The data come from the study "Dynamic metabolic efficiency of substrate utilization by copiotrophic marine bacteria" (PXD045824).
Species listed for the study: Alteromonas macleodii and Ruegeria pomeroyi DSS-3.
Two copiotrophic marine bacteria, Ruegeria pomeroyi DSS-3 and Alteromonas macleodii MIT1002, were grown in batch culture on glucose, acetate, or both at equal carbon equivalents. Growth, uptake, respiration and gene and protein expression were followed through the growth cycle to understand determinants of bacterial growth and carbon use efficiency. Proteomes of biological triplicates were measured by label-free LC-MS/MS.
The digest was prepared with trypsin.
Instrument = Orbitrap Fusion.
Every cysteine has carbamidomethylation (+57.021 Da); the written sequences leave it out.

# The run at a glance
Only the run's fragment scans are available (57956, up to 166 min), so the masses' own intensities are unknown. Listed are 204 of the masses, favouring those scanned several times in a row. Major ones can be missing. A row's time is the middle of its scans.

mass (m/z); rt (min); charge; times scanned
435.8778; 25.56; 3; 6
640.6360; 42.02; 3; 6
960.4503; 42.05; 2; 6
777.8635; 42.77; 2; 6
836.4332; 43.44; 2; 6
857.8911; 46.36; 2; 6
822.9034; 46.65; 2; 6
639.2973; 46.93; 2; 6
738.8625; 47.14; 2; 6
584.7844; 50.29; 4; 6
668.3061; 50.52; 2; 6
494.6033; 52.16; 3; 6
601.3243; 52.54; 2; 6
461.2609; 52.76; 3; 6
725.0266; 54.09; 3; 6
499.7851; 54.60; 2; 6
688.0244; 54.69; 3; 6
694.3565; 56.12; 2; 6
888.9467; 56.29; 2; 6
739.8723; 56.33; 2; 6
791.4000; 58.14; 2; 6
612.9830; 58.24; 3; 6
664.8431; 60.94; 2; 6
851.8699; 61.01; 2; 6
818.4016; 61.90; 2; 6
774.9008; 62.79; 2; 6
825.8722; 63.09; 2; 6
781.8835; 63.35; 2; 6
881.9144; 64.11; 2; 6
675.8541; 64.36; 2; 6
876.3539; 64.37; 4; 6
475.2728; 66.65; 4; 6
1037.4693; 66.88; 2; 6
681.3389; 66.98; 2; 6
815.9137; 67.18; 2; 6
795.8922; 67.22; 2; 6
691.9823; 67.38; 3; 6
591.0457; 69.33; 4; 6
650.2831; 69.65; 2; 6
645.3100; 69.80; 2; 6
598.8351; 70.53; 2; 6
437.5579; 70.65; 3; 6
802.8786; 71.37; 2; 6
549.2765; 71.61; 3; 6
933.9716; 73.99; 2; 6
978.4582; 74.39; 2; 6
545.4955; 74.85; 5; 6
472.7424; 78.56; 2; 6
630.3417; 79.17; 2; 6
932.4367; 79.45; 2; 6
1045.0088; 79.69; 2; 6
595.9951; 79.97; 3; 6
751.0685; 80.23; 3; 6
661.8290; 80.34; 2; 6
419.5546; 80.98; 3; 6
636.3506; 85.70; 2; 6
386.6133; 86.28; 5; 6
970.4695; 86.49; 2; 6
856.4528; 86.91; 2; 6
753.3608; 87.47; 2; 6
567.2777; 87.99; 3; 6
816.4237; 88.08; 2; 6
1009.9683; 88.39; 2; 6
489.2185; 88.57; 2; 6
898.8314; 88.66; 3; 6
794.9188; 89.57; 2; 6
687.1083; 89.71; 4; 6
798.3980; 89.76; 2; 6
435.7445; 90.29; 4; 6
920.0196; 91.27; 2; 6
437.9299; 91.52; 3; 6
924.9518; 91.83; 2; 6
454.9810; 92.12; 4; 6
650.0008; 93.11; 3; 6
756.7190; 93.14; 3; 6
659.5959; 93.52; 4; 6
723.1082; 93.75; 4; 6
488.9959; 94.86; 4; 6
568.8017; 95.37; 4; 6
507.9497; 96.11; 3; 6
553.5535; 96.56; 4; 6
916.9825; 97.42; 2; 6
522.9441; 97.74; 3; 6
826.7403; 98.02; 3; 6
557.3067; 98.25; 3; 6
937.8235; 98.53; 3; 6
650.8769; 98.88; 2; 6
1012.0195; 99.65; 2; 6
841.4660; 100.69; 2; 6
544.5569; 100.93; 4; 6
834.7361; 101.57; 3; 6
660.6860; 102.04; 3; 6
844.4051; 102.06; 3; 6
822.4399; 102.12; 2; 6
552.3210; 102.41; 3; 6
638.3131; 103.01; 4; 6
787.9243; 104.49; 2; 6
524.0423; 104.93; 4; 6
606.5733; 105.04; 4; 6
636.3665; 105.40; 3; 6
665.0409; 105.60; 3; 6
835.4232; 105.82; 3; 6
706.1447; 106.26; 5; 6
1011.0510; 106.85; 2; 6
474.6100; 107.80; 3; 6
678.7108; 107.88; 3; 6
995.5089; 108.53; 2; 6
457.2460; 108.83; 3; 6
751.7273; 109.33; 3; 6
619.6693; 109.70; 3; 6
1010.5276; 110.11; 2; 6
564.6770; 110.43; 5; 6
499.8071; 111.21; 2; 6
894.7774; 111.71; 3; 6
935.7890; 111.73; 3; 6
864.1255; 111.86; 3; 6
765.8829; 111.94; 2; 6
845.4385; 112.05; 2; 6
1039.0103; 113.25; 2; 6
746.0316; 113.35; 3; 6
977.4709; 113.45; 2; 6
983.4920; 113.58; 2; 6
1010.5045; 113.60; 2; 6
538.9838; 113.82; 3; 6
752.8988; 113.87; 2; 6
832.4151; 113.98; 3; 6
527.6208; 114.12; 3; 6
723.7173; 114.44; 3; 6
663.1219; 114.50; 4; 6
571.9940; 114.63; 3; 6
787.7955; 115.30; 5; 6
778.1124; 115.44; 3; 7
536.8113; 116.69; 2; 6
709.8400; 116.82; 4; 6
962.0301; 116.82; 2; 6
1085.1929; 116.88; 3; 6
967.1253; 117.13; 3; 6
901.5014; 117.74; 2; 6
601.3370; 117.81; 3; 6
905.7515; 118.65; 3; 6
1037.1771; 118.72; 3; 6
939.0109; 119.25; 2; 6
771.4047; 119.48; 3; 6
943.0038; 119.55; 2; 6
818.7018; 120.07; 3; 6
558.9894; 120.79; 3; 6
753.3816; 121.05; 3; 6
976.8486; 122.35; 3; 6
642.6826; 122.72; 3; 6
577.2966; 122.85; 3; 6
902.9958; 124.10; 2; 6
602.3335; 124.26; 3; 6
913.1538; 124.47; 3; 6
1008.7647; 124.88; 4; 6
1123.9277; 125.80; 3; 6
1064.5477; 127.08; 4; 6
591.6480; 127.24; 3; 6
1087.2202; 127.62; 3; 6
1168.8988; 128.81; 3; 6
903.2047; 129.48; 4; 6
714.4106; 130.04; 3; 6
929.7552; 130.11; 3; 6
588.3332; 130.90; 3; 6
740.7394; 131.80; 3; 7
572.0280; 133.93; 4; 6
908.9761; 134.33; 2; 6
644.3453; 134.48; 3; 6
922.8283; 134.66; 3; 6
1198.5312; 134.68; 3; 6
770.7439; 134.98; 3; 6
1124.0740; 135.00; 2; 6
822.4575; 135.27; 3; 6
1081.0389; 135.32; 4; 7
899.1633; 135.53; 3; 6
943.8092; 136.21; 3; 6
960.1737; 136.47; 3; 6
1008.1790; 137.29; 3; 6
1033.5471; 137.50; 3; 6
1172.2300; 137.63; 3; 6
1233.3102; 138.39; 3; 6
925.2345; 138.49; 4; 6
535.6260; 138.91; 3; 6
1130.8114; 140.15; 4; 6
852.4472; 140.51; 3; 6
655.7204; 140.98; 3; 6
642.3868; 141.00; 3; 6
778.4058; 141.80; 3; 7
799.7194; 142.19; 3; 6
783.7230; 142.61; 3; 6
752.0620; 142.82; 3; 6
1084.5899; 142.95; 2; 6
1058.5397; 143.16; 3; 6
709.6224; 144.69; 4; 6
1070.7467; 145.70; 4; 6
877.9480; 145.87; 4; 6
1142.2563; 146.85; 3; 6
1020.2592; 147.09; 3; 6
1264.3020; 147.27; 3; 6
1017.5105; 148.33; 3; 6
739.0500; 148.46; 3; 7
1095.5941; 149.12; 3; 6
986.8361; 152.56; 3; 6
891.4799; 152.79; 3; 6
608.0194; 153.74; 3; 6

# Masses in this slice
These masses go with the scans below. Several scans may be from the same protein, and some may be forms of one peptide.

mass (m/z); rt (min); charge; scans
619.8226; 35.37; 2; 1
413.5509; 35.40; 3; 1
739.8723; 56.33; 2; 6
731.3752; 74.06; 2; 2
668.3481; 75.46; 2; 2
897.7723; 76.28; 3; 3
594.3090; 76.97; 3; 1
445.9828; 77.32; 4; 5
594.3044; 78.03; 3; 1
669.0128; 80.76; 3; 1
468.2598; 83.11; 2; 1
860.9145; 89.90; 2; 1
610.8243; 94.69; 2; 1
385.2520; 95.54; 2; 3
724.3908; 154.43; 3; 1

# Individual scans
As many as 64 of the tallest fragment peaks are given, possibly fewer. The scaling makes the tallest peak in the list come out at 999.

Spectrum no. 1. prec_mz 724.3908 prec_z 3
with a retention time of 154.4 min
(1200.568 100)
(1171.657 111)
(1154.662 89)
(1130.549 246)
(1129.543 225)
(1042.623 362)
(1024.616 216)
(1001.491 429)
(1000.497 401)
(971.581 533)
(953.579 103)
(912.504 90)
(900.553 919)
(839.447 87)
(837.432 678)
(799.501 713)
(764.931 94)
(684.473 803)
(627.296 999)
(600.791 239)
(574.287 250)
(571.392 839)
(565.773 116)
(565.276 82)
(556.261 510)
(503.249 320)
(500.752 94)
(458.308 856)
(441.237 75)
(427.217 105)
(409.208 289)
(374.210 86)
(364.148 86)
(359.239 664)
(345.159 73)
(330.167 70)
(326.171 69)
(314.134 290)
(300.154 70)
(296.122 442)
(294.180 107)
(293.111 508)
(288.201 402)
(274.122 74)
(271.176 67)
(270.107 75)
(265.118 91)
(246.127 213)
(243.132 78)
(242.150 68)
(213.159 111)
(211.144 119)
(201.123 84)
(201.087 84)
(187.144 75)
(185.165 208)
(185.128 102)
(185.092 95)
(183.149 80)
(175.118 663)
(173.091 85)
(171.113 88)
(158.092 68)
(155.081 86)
Rank 1: DPTLEAPLYEAATDLLVALR - 0.99
Identified fragments: 627.296 [b6], 900.553 [y8], 458.308 [y4], 571.392 [y5], 684.473 [y6], 799.501 [y7], 837.432 [b8], 359.239 [y3], 175.118 [y1], 971.581 [y9], 556.261 [b5], 293.111 [internal YE], 296.122 [b3-H2O], 1001.491 [b9 M+1], 288.201 [y2], 1000.497 [b9], 1042.623 [y10], 503.249 [internal PLYE], 314.134 [b3], 409.208 [b4-H2O], 574.287 [internal PLYEA], 1130.549 [b10 M+1], 1129.543 [b10], 1024.616 [y10-H2O], 185.165 [internal LV-CO], 211.144 [internal PL], 1171.657 [y11], 213.159 [internal LV], 427.217 [b4], 953.579 [y9-H2O], 185.128 [internal AL], 1200.568 [b11], 185.092 [a2], 265.118 [internal YE-CO], 171.113 [internal VA], 155.081 [internal AT-H2O], 364.148 [internal YEA], 173.091 [internal AT], 201.087 [internal EA], 183.149 [internal PL-CO], 243.132 [internal LE], 441.237 [internal PTLE], 330.167 [internal TDL], 158.092 [y1-NH3], 271.176 [y2-NH3]

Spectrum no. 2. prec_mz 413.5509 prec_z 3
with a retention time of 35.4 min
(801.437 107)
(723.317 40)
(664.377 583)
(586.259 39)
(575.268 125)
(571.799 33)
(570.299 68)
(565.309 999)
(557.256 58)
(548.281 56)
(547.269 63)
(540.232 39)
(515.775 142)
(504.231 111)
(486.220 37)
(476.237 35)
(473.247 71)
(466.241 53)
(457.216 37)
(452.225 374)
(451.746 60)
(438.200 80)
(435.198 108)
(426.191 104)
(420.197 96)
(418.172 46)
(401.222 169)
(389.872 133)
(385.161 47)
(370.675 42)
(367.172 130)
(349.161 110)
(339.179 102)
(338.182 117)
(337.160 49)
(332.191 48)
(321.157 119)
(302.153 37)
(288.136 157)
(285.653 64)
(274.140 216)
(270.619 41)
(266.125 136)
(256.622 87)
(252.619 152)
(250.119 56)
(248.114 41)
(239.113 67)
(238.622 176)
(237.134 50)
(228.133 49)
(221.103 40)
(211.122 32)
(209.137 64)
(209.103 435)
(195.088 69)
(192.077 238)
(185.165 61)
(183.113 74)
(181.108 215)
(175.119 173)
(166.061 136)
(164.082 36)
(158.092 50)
Rank 1: AHGATHVINYR - 0.99
Identified fragments: 565.309 [y4], 664.377 [y5], 209.103 [b2], 452.225 [y3], 181.108 [a2], 175.119 [y1], 401.222 [y6++], 288.136 [b6++], 515.775 [y9++], 266.125 [b3], 389.872 [y10+++], 367.172 [internal HGAT], 575.268 [b6], 321.157 [y2-NH3], 338.182 [y2], 435.198 [y3-NH3], 801.437 [y6], 420.197 [b5-H2O], 195.088 [internal HG], 239.113 [internal TH], 547.269 [a6], 451.746 [y7++], 557.256 [b6-H2O], 548.281 [y4-NH3], 237.134 [internal HV], 158.092 [y1-NH3], 228.133 [internal IN], 337.160 [b4], 248.114 [b3-H2O], 221.103 [internal TH-H2O]
Likely co-fragmented peptide: RANDEHQIEQVGQK, charge 4, m/z 413.71; its peaks: 332.191 [y3], 457.216 [b4], 586.259 [b5], 723.317 [b6]

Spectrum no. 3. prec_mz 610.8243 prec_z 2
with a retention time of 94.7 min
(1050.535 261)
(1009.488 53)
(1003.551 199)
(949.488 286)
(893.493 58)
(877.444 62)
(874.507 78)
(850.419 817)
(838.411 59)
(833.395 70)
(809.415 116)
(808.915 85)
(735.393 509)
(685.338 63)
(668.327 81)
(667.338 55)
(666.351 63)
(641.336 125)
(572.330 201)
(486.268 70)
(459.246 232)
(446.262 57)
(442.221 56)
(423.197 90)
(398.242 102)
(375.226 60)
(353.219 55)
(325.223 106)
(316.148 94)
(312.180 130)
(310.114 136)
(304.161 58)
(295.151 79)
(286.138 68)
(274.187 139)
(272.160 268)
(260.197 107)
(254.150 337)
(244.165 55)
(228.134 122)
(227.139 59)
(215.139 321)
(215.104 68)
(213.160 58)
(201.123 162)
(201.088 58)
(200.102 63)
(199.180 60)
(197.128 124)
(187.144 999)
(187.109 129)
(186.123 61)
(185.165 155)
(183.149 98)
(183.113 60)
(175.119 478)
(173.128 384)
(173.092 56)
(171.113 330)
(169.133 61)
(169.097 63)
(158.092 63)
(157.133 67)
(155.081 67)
Rank 1: GLTVDYLFHR - 0.99
Identified fragments: 187.144 [internal LT-CO], 850.419 [y6], 735.393 [y5], 175.119 [y1], 173.128 [internal TV-CO], 254.150 [b3-H2O], 171.113 [b2], 215.139 [internal LT], 949.488 [y7], 272.160 [b3], 1050.535 [y8], 459.246 [y3], 572.330 [y4], 201.123 [internal TV], 312.180 [y2], 187.109 [internal VD-CO], 197.128 [internal LT-H2O], 316.148 [internal TVD], 295.151 [y2-NH3], 833.395 [y6-NH3], 215.104 [internal VD], 158.092 [y1-NH3], 183.113 [internal TV-H2O], 442.221 [y3-NH3], 244.165 [a3], 353.219 [b4-H2O]

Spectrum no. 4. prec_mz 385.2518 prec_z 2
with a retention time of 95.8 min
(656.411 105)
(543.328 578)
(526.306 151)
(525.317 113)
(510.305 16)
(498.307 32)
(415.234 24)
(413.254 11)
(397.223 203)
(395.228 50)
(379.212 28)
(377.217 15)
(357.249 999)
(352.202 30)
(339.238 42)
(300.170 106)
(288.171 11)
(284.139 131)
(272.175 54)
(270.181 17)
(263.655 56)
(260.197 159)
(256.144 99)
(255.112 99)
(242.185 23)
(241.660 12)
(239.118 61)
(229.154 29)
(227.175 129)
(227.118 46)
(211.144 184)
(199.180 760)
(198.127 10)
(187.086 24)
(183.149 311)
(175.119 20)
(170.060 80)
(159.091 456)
Rank 1: LLTGLPR - 0.25; else ILTGLPR - 0.25
Mass alone cannot separate the I and L versions.
Identified fragments (top candidate): 199.180 [a2], 543.328 [y5], 526.306 [y5-NH3], 227.175 [b2], 525.317 [y5-H2O], 656.411 [y6], 263.655 [y5-NH3++], 272.175 [y2], 175.119 [y1]

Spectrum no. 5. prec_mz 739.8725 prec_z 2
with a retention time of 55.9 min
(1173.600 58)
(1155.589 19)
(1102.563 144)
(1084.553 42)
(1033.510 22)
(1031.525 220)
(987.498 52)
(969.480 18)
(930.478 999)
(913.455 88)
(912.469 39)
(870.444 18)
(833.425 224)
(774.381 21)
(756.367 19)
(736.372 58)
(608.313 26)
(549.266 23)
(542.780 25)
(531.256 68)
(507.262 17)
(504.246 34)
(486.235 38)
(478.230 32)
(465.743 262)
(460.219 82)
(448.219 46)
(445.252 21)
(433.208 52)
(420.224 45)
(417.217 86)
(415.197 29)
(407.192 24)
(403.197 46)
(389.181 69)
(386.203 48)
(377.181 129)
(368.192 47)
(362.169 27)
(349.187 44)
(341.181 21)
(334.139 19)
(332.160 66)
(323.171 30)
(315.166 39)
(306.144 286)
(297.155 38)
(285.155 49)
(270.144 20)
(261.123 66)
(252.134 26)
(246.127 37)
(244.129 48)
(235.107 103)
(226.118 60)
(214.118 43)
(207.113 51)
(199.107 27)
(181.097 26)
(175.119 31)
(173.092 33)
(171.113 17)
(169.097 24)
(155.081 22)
Rank 1: AAYAATPPGAYAQAR - 0.99
Identified fragments: 930.478 [y9], 306.144 [b3], 465.743 [y9++], 833.425 [y8], 1031.525 [y10], 1102.563 [y11], 377.181 [b4], 235.107 [internal AY], 913.455 [y9-NH3], 417.217 [y8++], 460.219 [internal PGAYA], 389.181 [internal PGAY], 531.256 [b6-H2O], 226.118 [internal PGA], 1173.600 [y12], 736.372 [y7], 207.113 [internal AY-CO], 244.129 [internal AAT], 448.219 [b5], 420.224 [a5], 349.187 [a4], 1084.553 [y11-H2O], 486.235 [internal PPGAY], 173.092 [internal AT], 175.119 [y1], 323.171 [internal PPGA], 199.107 [internal TP], 252.134 [internal PPG], 608.313 [y5], 181.097 [internal TP-H2O], 542.780 [y11-H2O++], 407.192 [internal YAAT], 549.266 [b6], 155.081 [internal PG], 341.181 [internal AATP], 445.252 [y4], 270.144 [internal ATP], 1155.589 [y12-H2O], 171.113 [internal TP-CO], 507.262 [y10-H2O++]

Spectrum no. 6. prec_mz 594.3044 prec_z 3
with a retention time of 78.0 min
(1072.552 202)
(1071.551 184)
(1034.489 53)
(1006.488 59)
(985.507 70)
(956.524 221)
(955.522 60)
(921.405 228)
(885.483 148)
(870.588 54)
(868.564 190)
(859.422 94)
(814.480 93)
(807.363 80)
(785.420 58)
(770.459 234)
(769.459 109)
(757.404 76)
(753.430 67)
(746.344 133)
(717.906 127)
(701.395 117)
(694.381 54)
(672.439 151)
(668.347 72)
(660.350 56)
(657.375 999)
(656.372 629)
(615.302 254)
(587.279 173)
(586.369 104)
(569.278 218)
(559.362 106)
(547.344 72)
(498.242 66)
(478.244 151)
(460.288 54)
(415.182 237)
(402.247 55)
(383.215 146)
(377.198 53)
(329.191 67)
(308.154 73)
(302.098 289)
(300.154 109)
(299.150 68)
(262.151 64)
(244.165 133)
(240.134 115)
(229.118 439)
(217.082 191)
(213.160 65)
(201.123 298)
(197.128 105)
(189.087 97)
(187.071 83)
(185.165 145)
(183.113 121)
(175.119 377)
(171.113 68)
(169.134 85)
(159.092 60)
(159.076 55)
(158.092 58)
Rank 1: IDQRFPLDQVADAHR - 0.90
Identified fragments: 229.118 [b2], 175.119 [y1], 201.123 [a2], 569.278 [y5], 383.215 [y3], 757.404 [b6], 668.347 [y6], 985.507 [b8], 498.242 [y4], 158.092 [y1-NH3], 660.350 [b5]
Likely co-fragmented peptide: SRDIDYGNLMHTAMR, charge 3, m/z 593.95; its peaks: 377.198 [y3], 478.244 [y4], 587.279 [b5], 615.302 [y5], 746.344 [y6], 807.363 [b7], 859.422 [y7], 921.405 [b8], 1034.489 [b9]

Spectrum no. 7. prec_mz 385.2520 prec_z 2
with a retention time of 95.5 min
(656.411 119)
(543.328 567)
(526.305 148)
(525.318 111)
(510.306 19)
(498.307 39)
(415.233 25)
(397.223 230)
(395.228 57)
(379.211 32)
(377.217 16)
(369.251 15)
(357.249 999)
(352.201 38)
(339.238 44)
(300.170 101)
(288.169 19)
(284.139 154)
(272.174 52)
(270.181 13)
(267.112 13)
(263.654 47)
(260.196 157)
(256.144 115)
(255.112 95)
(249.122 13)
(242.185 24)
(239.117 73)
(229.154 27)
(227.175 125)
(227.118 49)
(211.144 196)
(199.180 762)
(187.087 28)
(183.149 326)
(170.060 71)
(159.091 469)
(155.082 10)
Rank 1: LLTGLPR - 0.15; else ILTGLPR - 0.15
Mass alone cannot separate the I and L versions.
Identified fragments (top candidate): 199.180 [a2], 543.328 [y5], 526.305 [y5-NH3], 227.175 [b2], 656.411 [y6], 525.318 [y5-H2O], 272.174 [y2], 263.654 [y5-NH3++]

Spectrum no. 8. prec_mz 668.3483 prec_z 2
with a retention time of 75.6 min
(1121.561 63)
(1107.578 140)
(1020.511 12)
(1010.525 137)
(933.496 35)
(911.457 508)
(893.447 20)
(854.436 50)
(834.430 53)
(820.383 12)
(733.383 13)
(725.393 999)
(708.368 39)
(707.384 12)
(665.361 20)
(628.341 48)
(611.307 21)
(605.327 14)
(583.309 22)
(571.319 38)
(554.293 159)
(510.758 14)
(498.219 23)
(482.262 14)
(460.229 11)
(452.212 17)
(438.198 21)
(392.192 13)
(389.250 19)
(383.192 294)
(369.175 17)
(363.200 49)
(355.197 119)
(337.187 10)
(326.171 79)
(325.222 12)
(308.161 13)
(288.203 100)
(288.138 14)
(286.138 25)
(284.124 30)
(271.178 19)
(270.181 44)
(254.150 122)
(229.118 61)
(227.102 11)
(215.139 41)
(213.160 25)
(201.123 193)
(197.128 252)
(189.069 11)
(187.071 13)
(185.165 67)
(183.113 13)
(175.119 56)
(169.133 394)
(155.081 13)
Rank 1: DLPVGEPGPGELR - 0.99
Identified fragments: 725.393 [y7], 911.457 [y9], 169.133 [internal PV-CO], 383.192 [internal PVGE], 197.128 [internal PV], 201.123 [a2], 554.293 [y11++], 1107.578 [y11], 1010.525 [y10], 254.150 [internal PVG], 288.203 [y2], 326.171 [b3], 229.118 [b2], 175.119 [y1], 854.436 [y8], 363.200 [y7++], 628.341 [y6], 571.319 [y5], 284.124 [internal GEP], 286.138 [internal VGE], 583.309 [a6], 438.198 [internal PGPGE], 611.307 [b6], 893.447 [y9-H2O], 271.178 [y2-NH3], 482.262 [b5], 155.081 [internal PG], 308.161 [b3-H2O], 187.071 [internal GE], 707.384 [y7-H2O], 227.102 [internal EP]

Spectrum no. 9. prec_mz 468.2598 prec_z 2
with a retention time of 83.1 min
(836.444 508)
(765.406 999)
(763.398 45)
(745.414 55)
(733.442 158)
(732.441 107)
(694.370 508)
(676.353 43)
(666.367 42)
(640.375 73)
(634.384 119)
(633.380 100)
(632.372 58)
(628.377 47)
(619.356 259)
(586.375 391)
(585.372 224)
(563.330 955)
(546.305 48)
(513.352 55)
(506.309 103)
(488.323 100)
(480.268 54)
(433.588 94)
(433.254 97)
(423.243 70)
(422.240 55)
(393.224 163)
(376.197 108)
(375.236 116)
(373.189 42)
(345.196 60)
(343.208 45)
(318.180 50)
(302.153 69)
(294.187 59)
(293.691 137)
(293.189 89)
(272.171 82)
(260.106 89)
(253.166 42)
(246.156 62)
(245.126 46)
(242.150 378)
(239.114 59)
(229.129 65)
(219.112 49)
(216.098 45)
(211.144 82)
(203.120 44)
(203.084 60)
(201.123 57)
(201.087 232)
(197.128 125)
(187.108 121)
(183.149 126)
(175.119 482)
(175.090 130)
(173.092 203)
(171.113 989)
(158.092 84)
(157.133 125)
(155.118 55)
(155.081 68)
Rank 1: VAAMGLFAR - 0.99
Identified fragments: 765.406 [y7], 171.113 [b2], 563.330 [y5], 836.444 [y8], 694.370 [y6], 175.119 [y1], 242.150 [b3], 393.224 [y3], 175.090 [internal AM-CO], 376.197 [y3-NH3], 506.309 [y4], 260.106 [internal AMG], 158.092 [y1-NH3], 302.153 [internal MGL], 229.129 [y2-NH3], 246.156 [y2], 203.084 [internal AM], 345.196 [a4], 318.180 [internal GLF], 219.112 [internal FA], 546.305 [y5-NH3], 373.189 [b4]

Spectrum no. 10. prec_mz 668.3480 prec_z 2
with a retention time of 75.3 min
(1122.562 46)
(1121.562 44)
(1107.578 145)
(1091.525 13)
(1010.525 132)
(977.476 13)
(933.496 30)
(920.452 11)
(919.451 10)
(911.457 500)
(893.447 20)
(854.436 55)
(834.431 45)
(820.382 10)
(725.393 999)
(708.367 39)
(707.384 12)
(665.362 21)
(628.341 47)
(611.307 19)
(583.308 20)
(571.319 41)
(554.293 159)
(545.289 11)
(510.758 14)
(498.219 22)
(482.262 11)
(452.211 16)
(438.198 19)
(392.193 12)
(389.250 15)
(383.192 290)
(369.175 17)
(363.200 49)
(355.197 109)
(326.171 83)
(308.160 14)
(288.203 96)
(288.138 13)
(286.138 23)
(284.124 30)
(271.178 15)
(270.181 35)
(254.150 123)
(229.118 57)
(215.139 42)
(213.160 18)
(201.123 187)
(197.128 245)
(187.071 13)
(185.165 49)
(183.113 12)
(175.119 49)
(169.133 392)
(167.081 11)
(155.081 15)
The same precursor as scan 8 and at about the same time. Shared peaks include that scan's y6, y7, y7++, y8, y9, y10, y11 and y11++.
Rank 1: DLPVGEPGPGELR - 0.99
Identified fragments: 725.393 [y7], 911.457 [y9], 169.133 [internal PV-CO], 383.192 [internal PVGE], 197.128 [internal PV], 201.123 [a2], 554.293 [y11++], 1107.578 [y11], 1010.525 [y10], 254.150 [internal PVG], 288.203 [y2], 326.171 [b3], 229.118 [b2], 854.436 [y8], 175.119 [y1], 363.200 [y7++], 628.341 [y6], 571.319 [y5], 284.124 [internal GEP], 286.138 [internal VGE], 893.447 [y9-H2O], 583.308 [a6], 438.198 [internal PGPGE], 611.307 [b6], 271.178 [y2-NH3], 155.081 [internal PG], 308.160 [b3-H2O], 187.071 [internal GE], 707.384 [y7-H2O], 482.262 [b5], 545.289 [y11-H2O++], 920.452 [b10 M+1], 919.451 [b10]

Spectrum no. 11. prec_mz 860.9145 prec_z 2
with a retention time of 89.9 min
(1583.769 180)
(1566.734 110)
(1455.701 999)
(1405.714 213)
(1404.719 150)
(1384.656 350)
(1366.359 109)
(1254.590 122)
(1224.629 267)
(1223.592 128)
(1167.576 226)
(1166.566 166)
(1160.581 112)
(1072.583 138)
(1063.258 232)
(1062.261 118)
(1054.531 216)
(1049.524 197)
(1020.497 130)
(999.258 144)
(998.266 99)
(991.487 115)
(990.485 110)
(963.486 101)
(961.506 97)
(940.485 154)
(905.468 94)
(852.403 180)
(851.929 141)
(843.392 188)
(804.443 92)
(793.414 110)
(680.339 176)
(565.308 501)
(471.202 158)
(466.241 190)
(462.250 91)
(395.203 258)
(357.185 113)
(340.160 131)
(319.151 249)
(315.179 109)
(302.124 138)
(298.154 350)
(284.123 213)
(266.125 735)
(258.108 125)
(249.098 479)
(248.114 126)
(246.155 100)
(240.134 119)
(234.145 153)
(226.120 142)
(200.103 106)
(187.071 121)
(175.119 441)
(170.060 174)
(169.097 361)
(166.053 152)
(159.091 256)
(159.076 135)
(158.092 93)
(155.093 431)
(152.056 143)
Rank 1: HQACGLNFIDVYQR - 0.99
Identified fragments: 1455.701 [y12], 266.125 [b2], 565.308 [y4], 249.098 [b2-NH3], 175.119 [y1], 1384.656 [y11], 1224.629 [y10], 319.151 [b3-H2O], 1054.531 [y8], 466.241 [y3], 1583.769 [y13], 852.403 [p-NH3++], 680.339 [y5], 940.485 [y7], 248.114 [b2-H2O], 793.414 [y6], 1566.734 [y13-NH3], 200.103 [internal QA], 158.092 [y1-NH3]

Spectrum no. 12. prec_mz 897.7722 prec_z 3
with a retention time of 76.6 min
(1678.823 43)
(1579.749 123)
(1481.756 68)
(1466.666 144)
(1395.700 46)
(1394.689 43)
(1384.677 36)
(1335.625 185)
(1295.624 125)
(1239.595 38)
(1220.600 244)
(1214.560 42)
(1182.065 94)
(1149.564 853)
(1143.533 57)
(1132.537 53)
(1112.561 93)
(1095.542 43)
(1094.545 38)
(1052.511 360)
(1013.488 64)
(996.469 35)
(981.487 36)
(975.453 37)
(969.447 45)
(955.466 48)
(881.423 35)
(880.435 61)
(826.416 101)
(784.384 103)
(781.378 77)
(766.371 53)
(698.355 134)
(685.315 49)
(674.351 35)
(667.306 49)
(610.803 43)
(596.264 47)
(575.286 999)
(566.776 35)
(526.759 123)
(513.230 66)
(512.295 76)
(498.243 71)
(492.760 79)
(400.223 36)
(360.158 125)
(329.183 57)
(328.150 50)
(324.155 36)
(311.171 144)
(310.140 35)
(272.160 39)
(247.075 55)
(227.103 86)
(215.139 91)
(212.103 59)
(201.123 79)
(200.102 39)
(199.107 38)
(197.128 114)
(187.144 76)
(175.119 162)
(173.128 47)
Rank 1: LTNPETGQTAVLMDAPPEQGETVHR - 0.98
Identified fragments: 575.286 [y10++], 1149.564 [y10], 1052.511 [y9], 1220.600 [y11], 1335.625 [y12], 175.119 [y1], 311.171 [b3-H2O], 1466.666 [y13], 698.355 [y6], 360.158 [internal LMD], 526.759 [y9++], 1579.749 [y14], 197.128 [b2-H2O], 826.416 [y7], 1182.065 [y22++], 1112.561 [b11], 215.139 [b2], 227.103 [internal PE], 201.123 [internal TV], 781.378 [y14-H2O++], 187.144 [a2], 512.295 [y4], 513.230 [internal PETGQ], 1013.488 [b10], 212.103 [internal NP], 329.183 [b3], 247.075 [internal MD], 1132.537 [y10-NH3], 328.150 [internal PET], 955.466 [y8], 173.128 [internal TV-CO], 1095.542 [b11-NH3], 1678.823 [y15], 610.803 [y11++], 272.160 [internal TAV], 199.107 [internal PE-CO], 1094.545 [b11-H2O], 324.155 [internal PPE], 996.469 [b10-NH3], 310.140 [internal PET-H2O], 566.776 [y10-NH3++]

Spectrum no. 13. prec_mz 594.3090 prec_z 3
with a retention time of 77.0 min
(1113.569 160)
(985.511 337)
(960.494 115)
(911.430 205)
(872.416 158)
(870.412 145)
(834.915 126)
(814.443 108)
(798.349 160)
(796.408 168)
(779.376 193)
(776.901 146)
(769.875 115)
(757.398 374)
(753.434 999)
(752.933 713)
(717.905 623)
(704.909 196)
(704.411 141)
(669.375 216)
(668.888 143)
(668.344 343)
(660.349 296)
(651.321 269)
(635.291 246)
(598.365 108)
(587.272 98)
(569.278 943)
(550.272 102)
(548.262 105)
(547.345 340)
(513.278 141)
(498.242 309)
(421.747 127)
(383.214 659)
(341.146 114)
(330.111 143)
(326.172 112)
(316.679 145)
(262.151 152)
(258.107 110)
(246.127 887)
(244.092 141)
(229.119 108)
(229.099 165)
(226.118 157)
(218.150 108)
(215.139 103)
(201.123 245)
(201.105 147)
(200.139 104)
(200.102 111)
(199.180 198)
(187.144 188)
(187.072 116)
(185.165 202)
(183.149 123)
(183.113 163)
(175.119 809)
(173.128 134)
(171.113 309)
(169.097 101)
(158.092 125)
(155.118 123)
The same precursor as scan 6. Recurring here: scan 6's b5, b6, b8, y1, y3, y4, y5 and y6.
Rank 1: IDQRFPLDQVADAHR - 0.99
Identified fragments: 569.278 [y5], 175.119 [y1], 383.214 [y3], 757.398 [b6], 668.344 [y6], 985.511 [b8], 498.242 [y4], 660.349 [b5], 651.321 [y6-NH3], 201.123 [a2], 911.430 [y8], 779.376 [y7-NH3], 796.408 [y7], 1113.569 [b9], 776.901 [y13++], 513.278 [b4], 158.092 [y1-NH3], 326.172 [internal PLD], 258.107 [internal ADA], 229.119 [b2]

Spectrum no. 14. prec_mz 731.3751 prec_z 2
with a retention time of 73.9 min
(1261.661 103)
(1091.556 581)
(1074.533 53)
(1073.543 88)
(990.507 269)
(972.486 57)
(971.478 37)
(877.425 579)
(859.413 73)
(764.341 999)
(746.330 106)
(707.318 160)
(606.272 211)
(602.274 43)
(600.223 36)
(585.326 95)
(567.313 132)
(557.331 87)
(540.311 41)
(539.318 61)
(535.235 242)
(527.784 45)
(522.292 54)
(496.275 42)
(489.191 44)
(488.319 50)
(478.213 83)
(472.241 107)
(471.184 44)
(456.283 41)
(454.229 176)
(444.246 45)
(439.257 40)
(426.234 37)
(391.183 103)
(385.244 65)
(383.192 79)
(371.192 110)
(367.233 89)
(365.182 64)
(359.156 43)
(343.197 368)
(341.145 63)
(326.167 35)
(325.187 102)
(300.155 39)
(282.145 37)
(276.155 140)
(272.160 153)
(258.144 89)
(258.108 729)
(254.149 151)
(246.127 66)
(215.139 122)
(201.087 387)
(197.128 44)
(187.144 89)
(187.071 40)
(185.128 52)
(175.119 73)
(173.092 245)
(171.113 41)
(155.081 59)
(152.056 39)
Rank 1: AEGITLIGTAGSDEK - 0.99
Identified fragments: 764.341 [y8], 258.108 [b3], 1091.556 [y11], 877.425 [y9], 201.087 [b2], 343.197 [a4], 990.507 [y10], 173.092 [a2], 535.235 [y5], 606.272 [y6], 454.229 [b5-H2O], 707.318 [y7], 272.160 [internal GIT], 254.149 [internal GIT-H2O], 276.155 [y2], 567.313 [b6-H2O], 215.139 [internal IT], 371.192 [b4], 472.241 [b5], 746.330 [y8-H2O], 391.183 [y3], 1261.661 [y13], 585.326 [b6], 187.144 [internal IT-CO], 258.144 [y2-H2O], 1073.543 [y11-H2O], 557.331 [a6], 478.213 [y4], 859.413 [y9-H2O], 385.244 [internal GITL], 1074.533 [y11-NH3], 444.246 [a5], 197.128 [internal IT-H2O], 171.113 [internal GI], 187.071 [internal EG], 300.155 [internal EGI], 282.145 [internal EGI-H2O]

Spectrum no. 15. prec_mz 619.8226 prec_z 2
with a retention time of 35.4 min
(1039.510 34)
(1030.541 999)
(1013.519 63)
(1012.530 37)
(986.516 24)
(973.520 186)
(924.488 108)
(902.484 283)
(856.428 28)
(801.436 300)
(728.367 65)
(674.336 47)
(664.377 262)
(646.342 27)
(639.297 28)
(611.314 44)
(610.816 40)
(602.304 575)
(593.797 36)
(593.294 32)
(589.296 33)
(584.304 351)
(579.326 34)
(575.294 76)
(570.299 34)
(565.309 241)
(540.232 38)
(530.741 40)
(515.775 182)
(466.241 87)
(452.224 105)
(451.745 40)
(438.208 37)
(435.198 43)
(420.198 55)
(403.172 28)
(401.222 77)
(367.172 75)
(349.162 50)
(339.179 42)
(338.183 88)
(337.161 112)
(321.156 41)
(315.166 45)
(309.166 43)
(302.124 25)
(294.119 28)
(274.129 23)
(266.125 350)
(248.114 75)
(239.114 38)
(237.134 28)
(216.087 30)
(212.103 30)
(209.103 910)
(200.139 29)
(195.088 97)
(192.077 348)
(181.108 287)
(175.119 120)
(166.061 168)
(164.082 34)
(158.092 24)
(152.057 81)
Same neutral mass as scan 2, in a different charge state and at about the same time. The peaks in common include that scan's y2, y3, y4, y5, y6, y6++, y7++ and y9++.
Rank 1: AHGATHVINYR - 0.99
Identified fragments: 1030.541 [y9], 209.103 [b2], 584.304 [y10++], 266.125 [b3], 801.436 [y6], 181.108 [a2], 902.484 [y7], 664.377 [y5], 565.309 [y4], 973.520 [y8], 515.775 [y9++], 175.119 [y1], 337.161 [b4], 452.224 [y3], 195.088 [internal HG], 338.183 [y2], 401.222 [y6++], 575.294 [y10-H2O++], 367.172 [internal HGAT], 248.114 [b3-H2O], 1013.519 [y9-NH3], 420.198 [b5-H2O], 674.336 [b7], 611.314 [p-NH3++], 435.198 [y3-NH3], 309.166 [a4], 321.156 [y2-NH3], 610.816 [p-H2O++], 451.745 [y7++], 239.114 [internal TH], 438.208 [b5], 1012.530 [y9-H2O], 237.134 [internal HV], 646.342 [a7], 158.092 [y1-NH3]

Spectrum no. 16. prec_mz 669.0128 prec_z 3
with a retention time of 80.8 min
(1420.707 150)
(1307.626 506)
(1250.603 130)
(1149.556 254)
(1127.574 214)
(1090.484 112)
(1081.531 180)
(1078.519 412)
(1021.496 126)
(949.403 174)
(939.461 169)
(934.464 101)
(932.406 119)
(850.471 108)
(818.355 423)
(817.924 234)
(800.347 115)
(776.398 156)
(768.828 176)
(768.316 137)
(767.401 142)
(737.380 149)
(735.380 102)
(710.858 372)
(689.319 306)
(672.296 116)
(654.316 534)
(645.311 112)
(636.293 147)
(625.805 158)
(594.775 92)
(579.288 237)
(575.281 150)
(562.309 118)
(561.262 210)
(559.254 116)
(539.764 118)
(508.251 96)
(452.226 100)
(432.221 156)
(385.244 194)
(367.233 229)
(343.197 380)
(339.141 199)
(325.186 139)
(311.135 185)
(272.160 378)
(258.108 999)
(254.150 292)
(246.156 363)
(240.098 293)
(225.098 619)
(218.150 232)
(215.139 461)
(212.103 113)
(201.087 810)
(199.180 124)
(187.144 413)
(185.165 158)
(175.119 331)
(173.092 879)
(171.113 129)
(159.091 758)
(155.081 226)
Against scan 14, the neutral mass is about 543.28 Da heavier. The peaks in common include scan 14's b2 and b3. Moved by the same mass: scan 14's y3 to 934.464 (y8 here), y4 to 1021.496 (y9 here), y5 to 1078.519 (y10 here), y6 to 1149.556 (y11 here), y7 to 1250.603 (y12 here).
Rank 1: AEGITLIGTAGSDEKCALAK - 0.99
Identified fragments: 258.108 [b3], 173.092 [a2], 201.087 [b2], 654.316 [y13++], 1307.626 [y13], 215.139 [internal IT], 187.144 [internal IT-CO], 1078.519 [y10], 343.197 [internal IGTA], 272.160 [internal GIT], 710.858 [y14++], 240.098 [b3-H2O], 254.150 [internal GIT-H2O], 1149.556 [y11], 817.924 [y16++], 218.150 [y2], 385.244 [y4-NH3], 625.805 [y12++], 575.281 [y11++], 1420.707 [y14], 767.401 [y15++], 1250.603 [y12], 171.113 [internal GI], 1021.496 [y9], 539.764 [y10++], 645.311 [y13-H2O++], 934.464 [y8]
Likely co-fragmented peptide: SHNIGEVHDGAATMDWMEQEQER, charge 4, m/z 668.28; its peaks: 175.119 [y1], 225.098 [b2], 339.141 [b3], 432.221 [y3], 452.226 [b4], 561.262 [y4], 689.319 [y5], 949.403 [y7]

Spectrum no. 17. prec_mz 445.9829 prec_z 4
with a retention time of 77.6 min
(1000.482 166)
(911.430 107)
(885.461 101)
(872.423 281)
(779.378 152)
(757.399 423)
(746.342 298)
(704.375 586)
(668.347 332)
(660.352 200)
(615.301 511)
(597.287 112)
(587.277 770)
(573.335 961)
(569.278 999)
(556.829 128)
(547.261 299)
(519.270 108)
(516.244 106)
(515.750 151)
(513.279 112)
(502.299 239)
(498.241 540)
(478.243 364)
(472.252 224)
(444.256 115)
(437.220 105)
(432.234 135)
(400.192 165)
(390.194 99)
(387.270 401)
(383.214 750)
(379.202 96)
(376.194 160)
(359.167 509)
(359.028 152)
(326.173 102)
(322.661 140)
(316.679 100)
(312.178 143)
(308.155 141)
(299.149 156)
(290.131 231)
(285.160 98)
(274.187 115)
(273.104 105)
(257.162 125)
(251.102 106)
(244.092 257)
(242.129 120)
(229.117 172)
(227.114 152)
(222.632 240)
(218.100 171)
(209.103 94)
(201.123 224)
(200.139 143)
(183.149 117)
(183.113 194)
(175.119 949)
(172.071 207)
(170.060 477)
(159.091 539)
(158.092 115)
Same neutral mass as scan 13, in a different charge state. The peaks in common include scan 13's b5, b6, y1, y3, y4, y5, y6 and y8.
Rank 1: IDQRFPLDQVADAHR - 0.99
Identified fragments: 569.278 [y5], 175.119 [y1], 383.214 [y3], 498.241 [y4], 757.399 [b6], 668.347 [y6], 547.261 [internal DQRF], 201.123 [a2], 660.352 [b5], 229.117 [b2], 400.192 [internal DQR], 779.378 [y7-NH3], 312.178 [y2], 432.234 [internal QRF], 158.092 [y1-NH3], 513.279 [b4], 911.430 [y8], 326.173 [internal PLD], 390.194 [y7-NH3++], 379.202 [b6++]
Likely co-fragmented peptide: SRDIDYGNLMHTAMR, charge 4, m/z 445.71; its peaks: 359.167 [b3], 472.252 [b4], 478.243 [y4], 587.277 [b5], 615.301 [y5], 746.342 [y6]

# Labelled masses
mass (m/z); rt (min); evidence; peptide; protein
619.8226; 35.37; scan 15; AHGATHVINYR; Quinone oxidoreductase, putative (Q5LX26)
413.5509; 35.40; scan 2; AHGATHVINYR; Quinone oxidoreductase, putative (Q5LX26)
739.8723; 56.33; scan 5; AAYAATPPGAYAQAR; Quinone oxidoreductase, putative (Q5LX26)
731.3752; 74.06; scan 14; AEGITLIGTAGSDEK; Quinone oxidoreductase, putative (Q5LX26)
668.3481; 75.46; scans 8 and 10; DLPVGEPGPGELR; Quinone oxidoreductase, putative (Q5LX26)
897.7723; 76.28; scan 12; LTNPETGQTAVLMDAPPEQGETVHR; Aminoglycoside phosphotransferase domain-containing protein (Q5LLQ2)
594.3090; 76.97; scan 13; IDQRFPLDQVADAHR; Quinone oxidoreductase, putative (Q5LX26)
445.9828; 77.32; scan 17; IDQRFPLDQVADAHR; Quinone oxidoreductase, putative (Q5LX26)
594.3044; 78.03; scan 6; IDQRFPLDQVADAHR; Quinone oxidoreductase, putative (Q5LX26)
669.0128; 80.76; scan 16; AEGITLIGTAGSDEKCALAK; Quinone oxidoreductase, putative (Q5LX26)
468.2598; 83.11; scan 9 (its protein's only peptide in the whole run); VAAMGLFAR; nuoN (rests on one peptide)
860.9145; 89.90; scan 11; HQACGLNFIDVYQR; Quinone oxidoreductase, putative (Q5LX26)
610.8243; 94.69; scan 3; GLTVDYLFHR; Quinone oxidoreductase, putative (Q5LX26)
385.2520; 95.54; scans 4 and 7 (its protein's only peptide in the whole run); LLTGLPR (only a guess); Heat-shock protein Hsp70 (A0A6T9XVJ1), if the peptide is right (rests on one peptide)
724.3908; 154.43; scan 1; DPTLEAPLYEAATDLLVALR; Aminoglycoside phosphotransferase domain-containing protein (Q5LLQ2)

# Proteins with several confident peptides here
- Scans 1 and 12: 2 peptides of Aminoglycoside phosphotransferase domain-containing protein (SPO3870, Q5LLQ2). These scans cover residues 46-70 and 115-134 of its 344 residues.
- Scans 2, 3, 5, 6, 8, 10, 11, 13, 14, 15, 16 and 17: 8 peptides of Quinone oxidoreductase, putative (SPO0232, Q5LX26). These scans cover residues 23-35, 38-51, 87-101, 127-136, 165-195 and 298-312 of its 327 residues.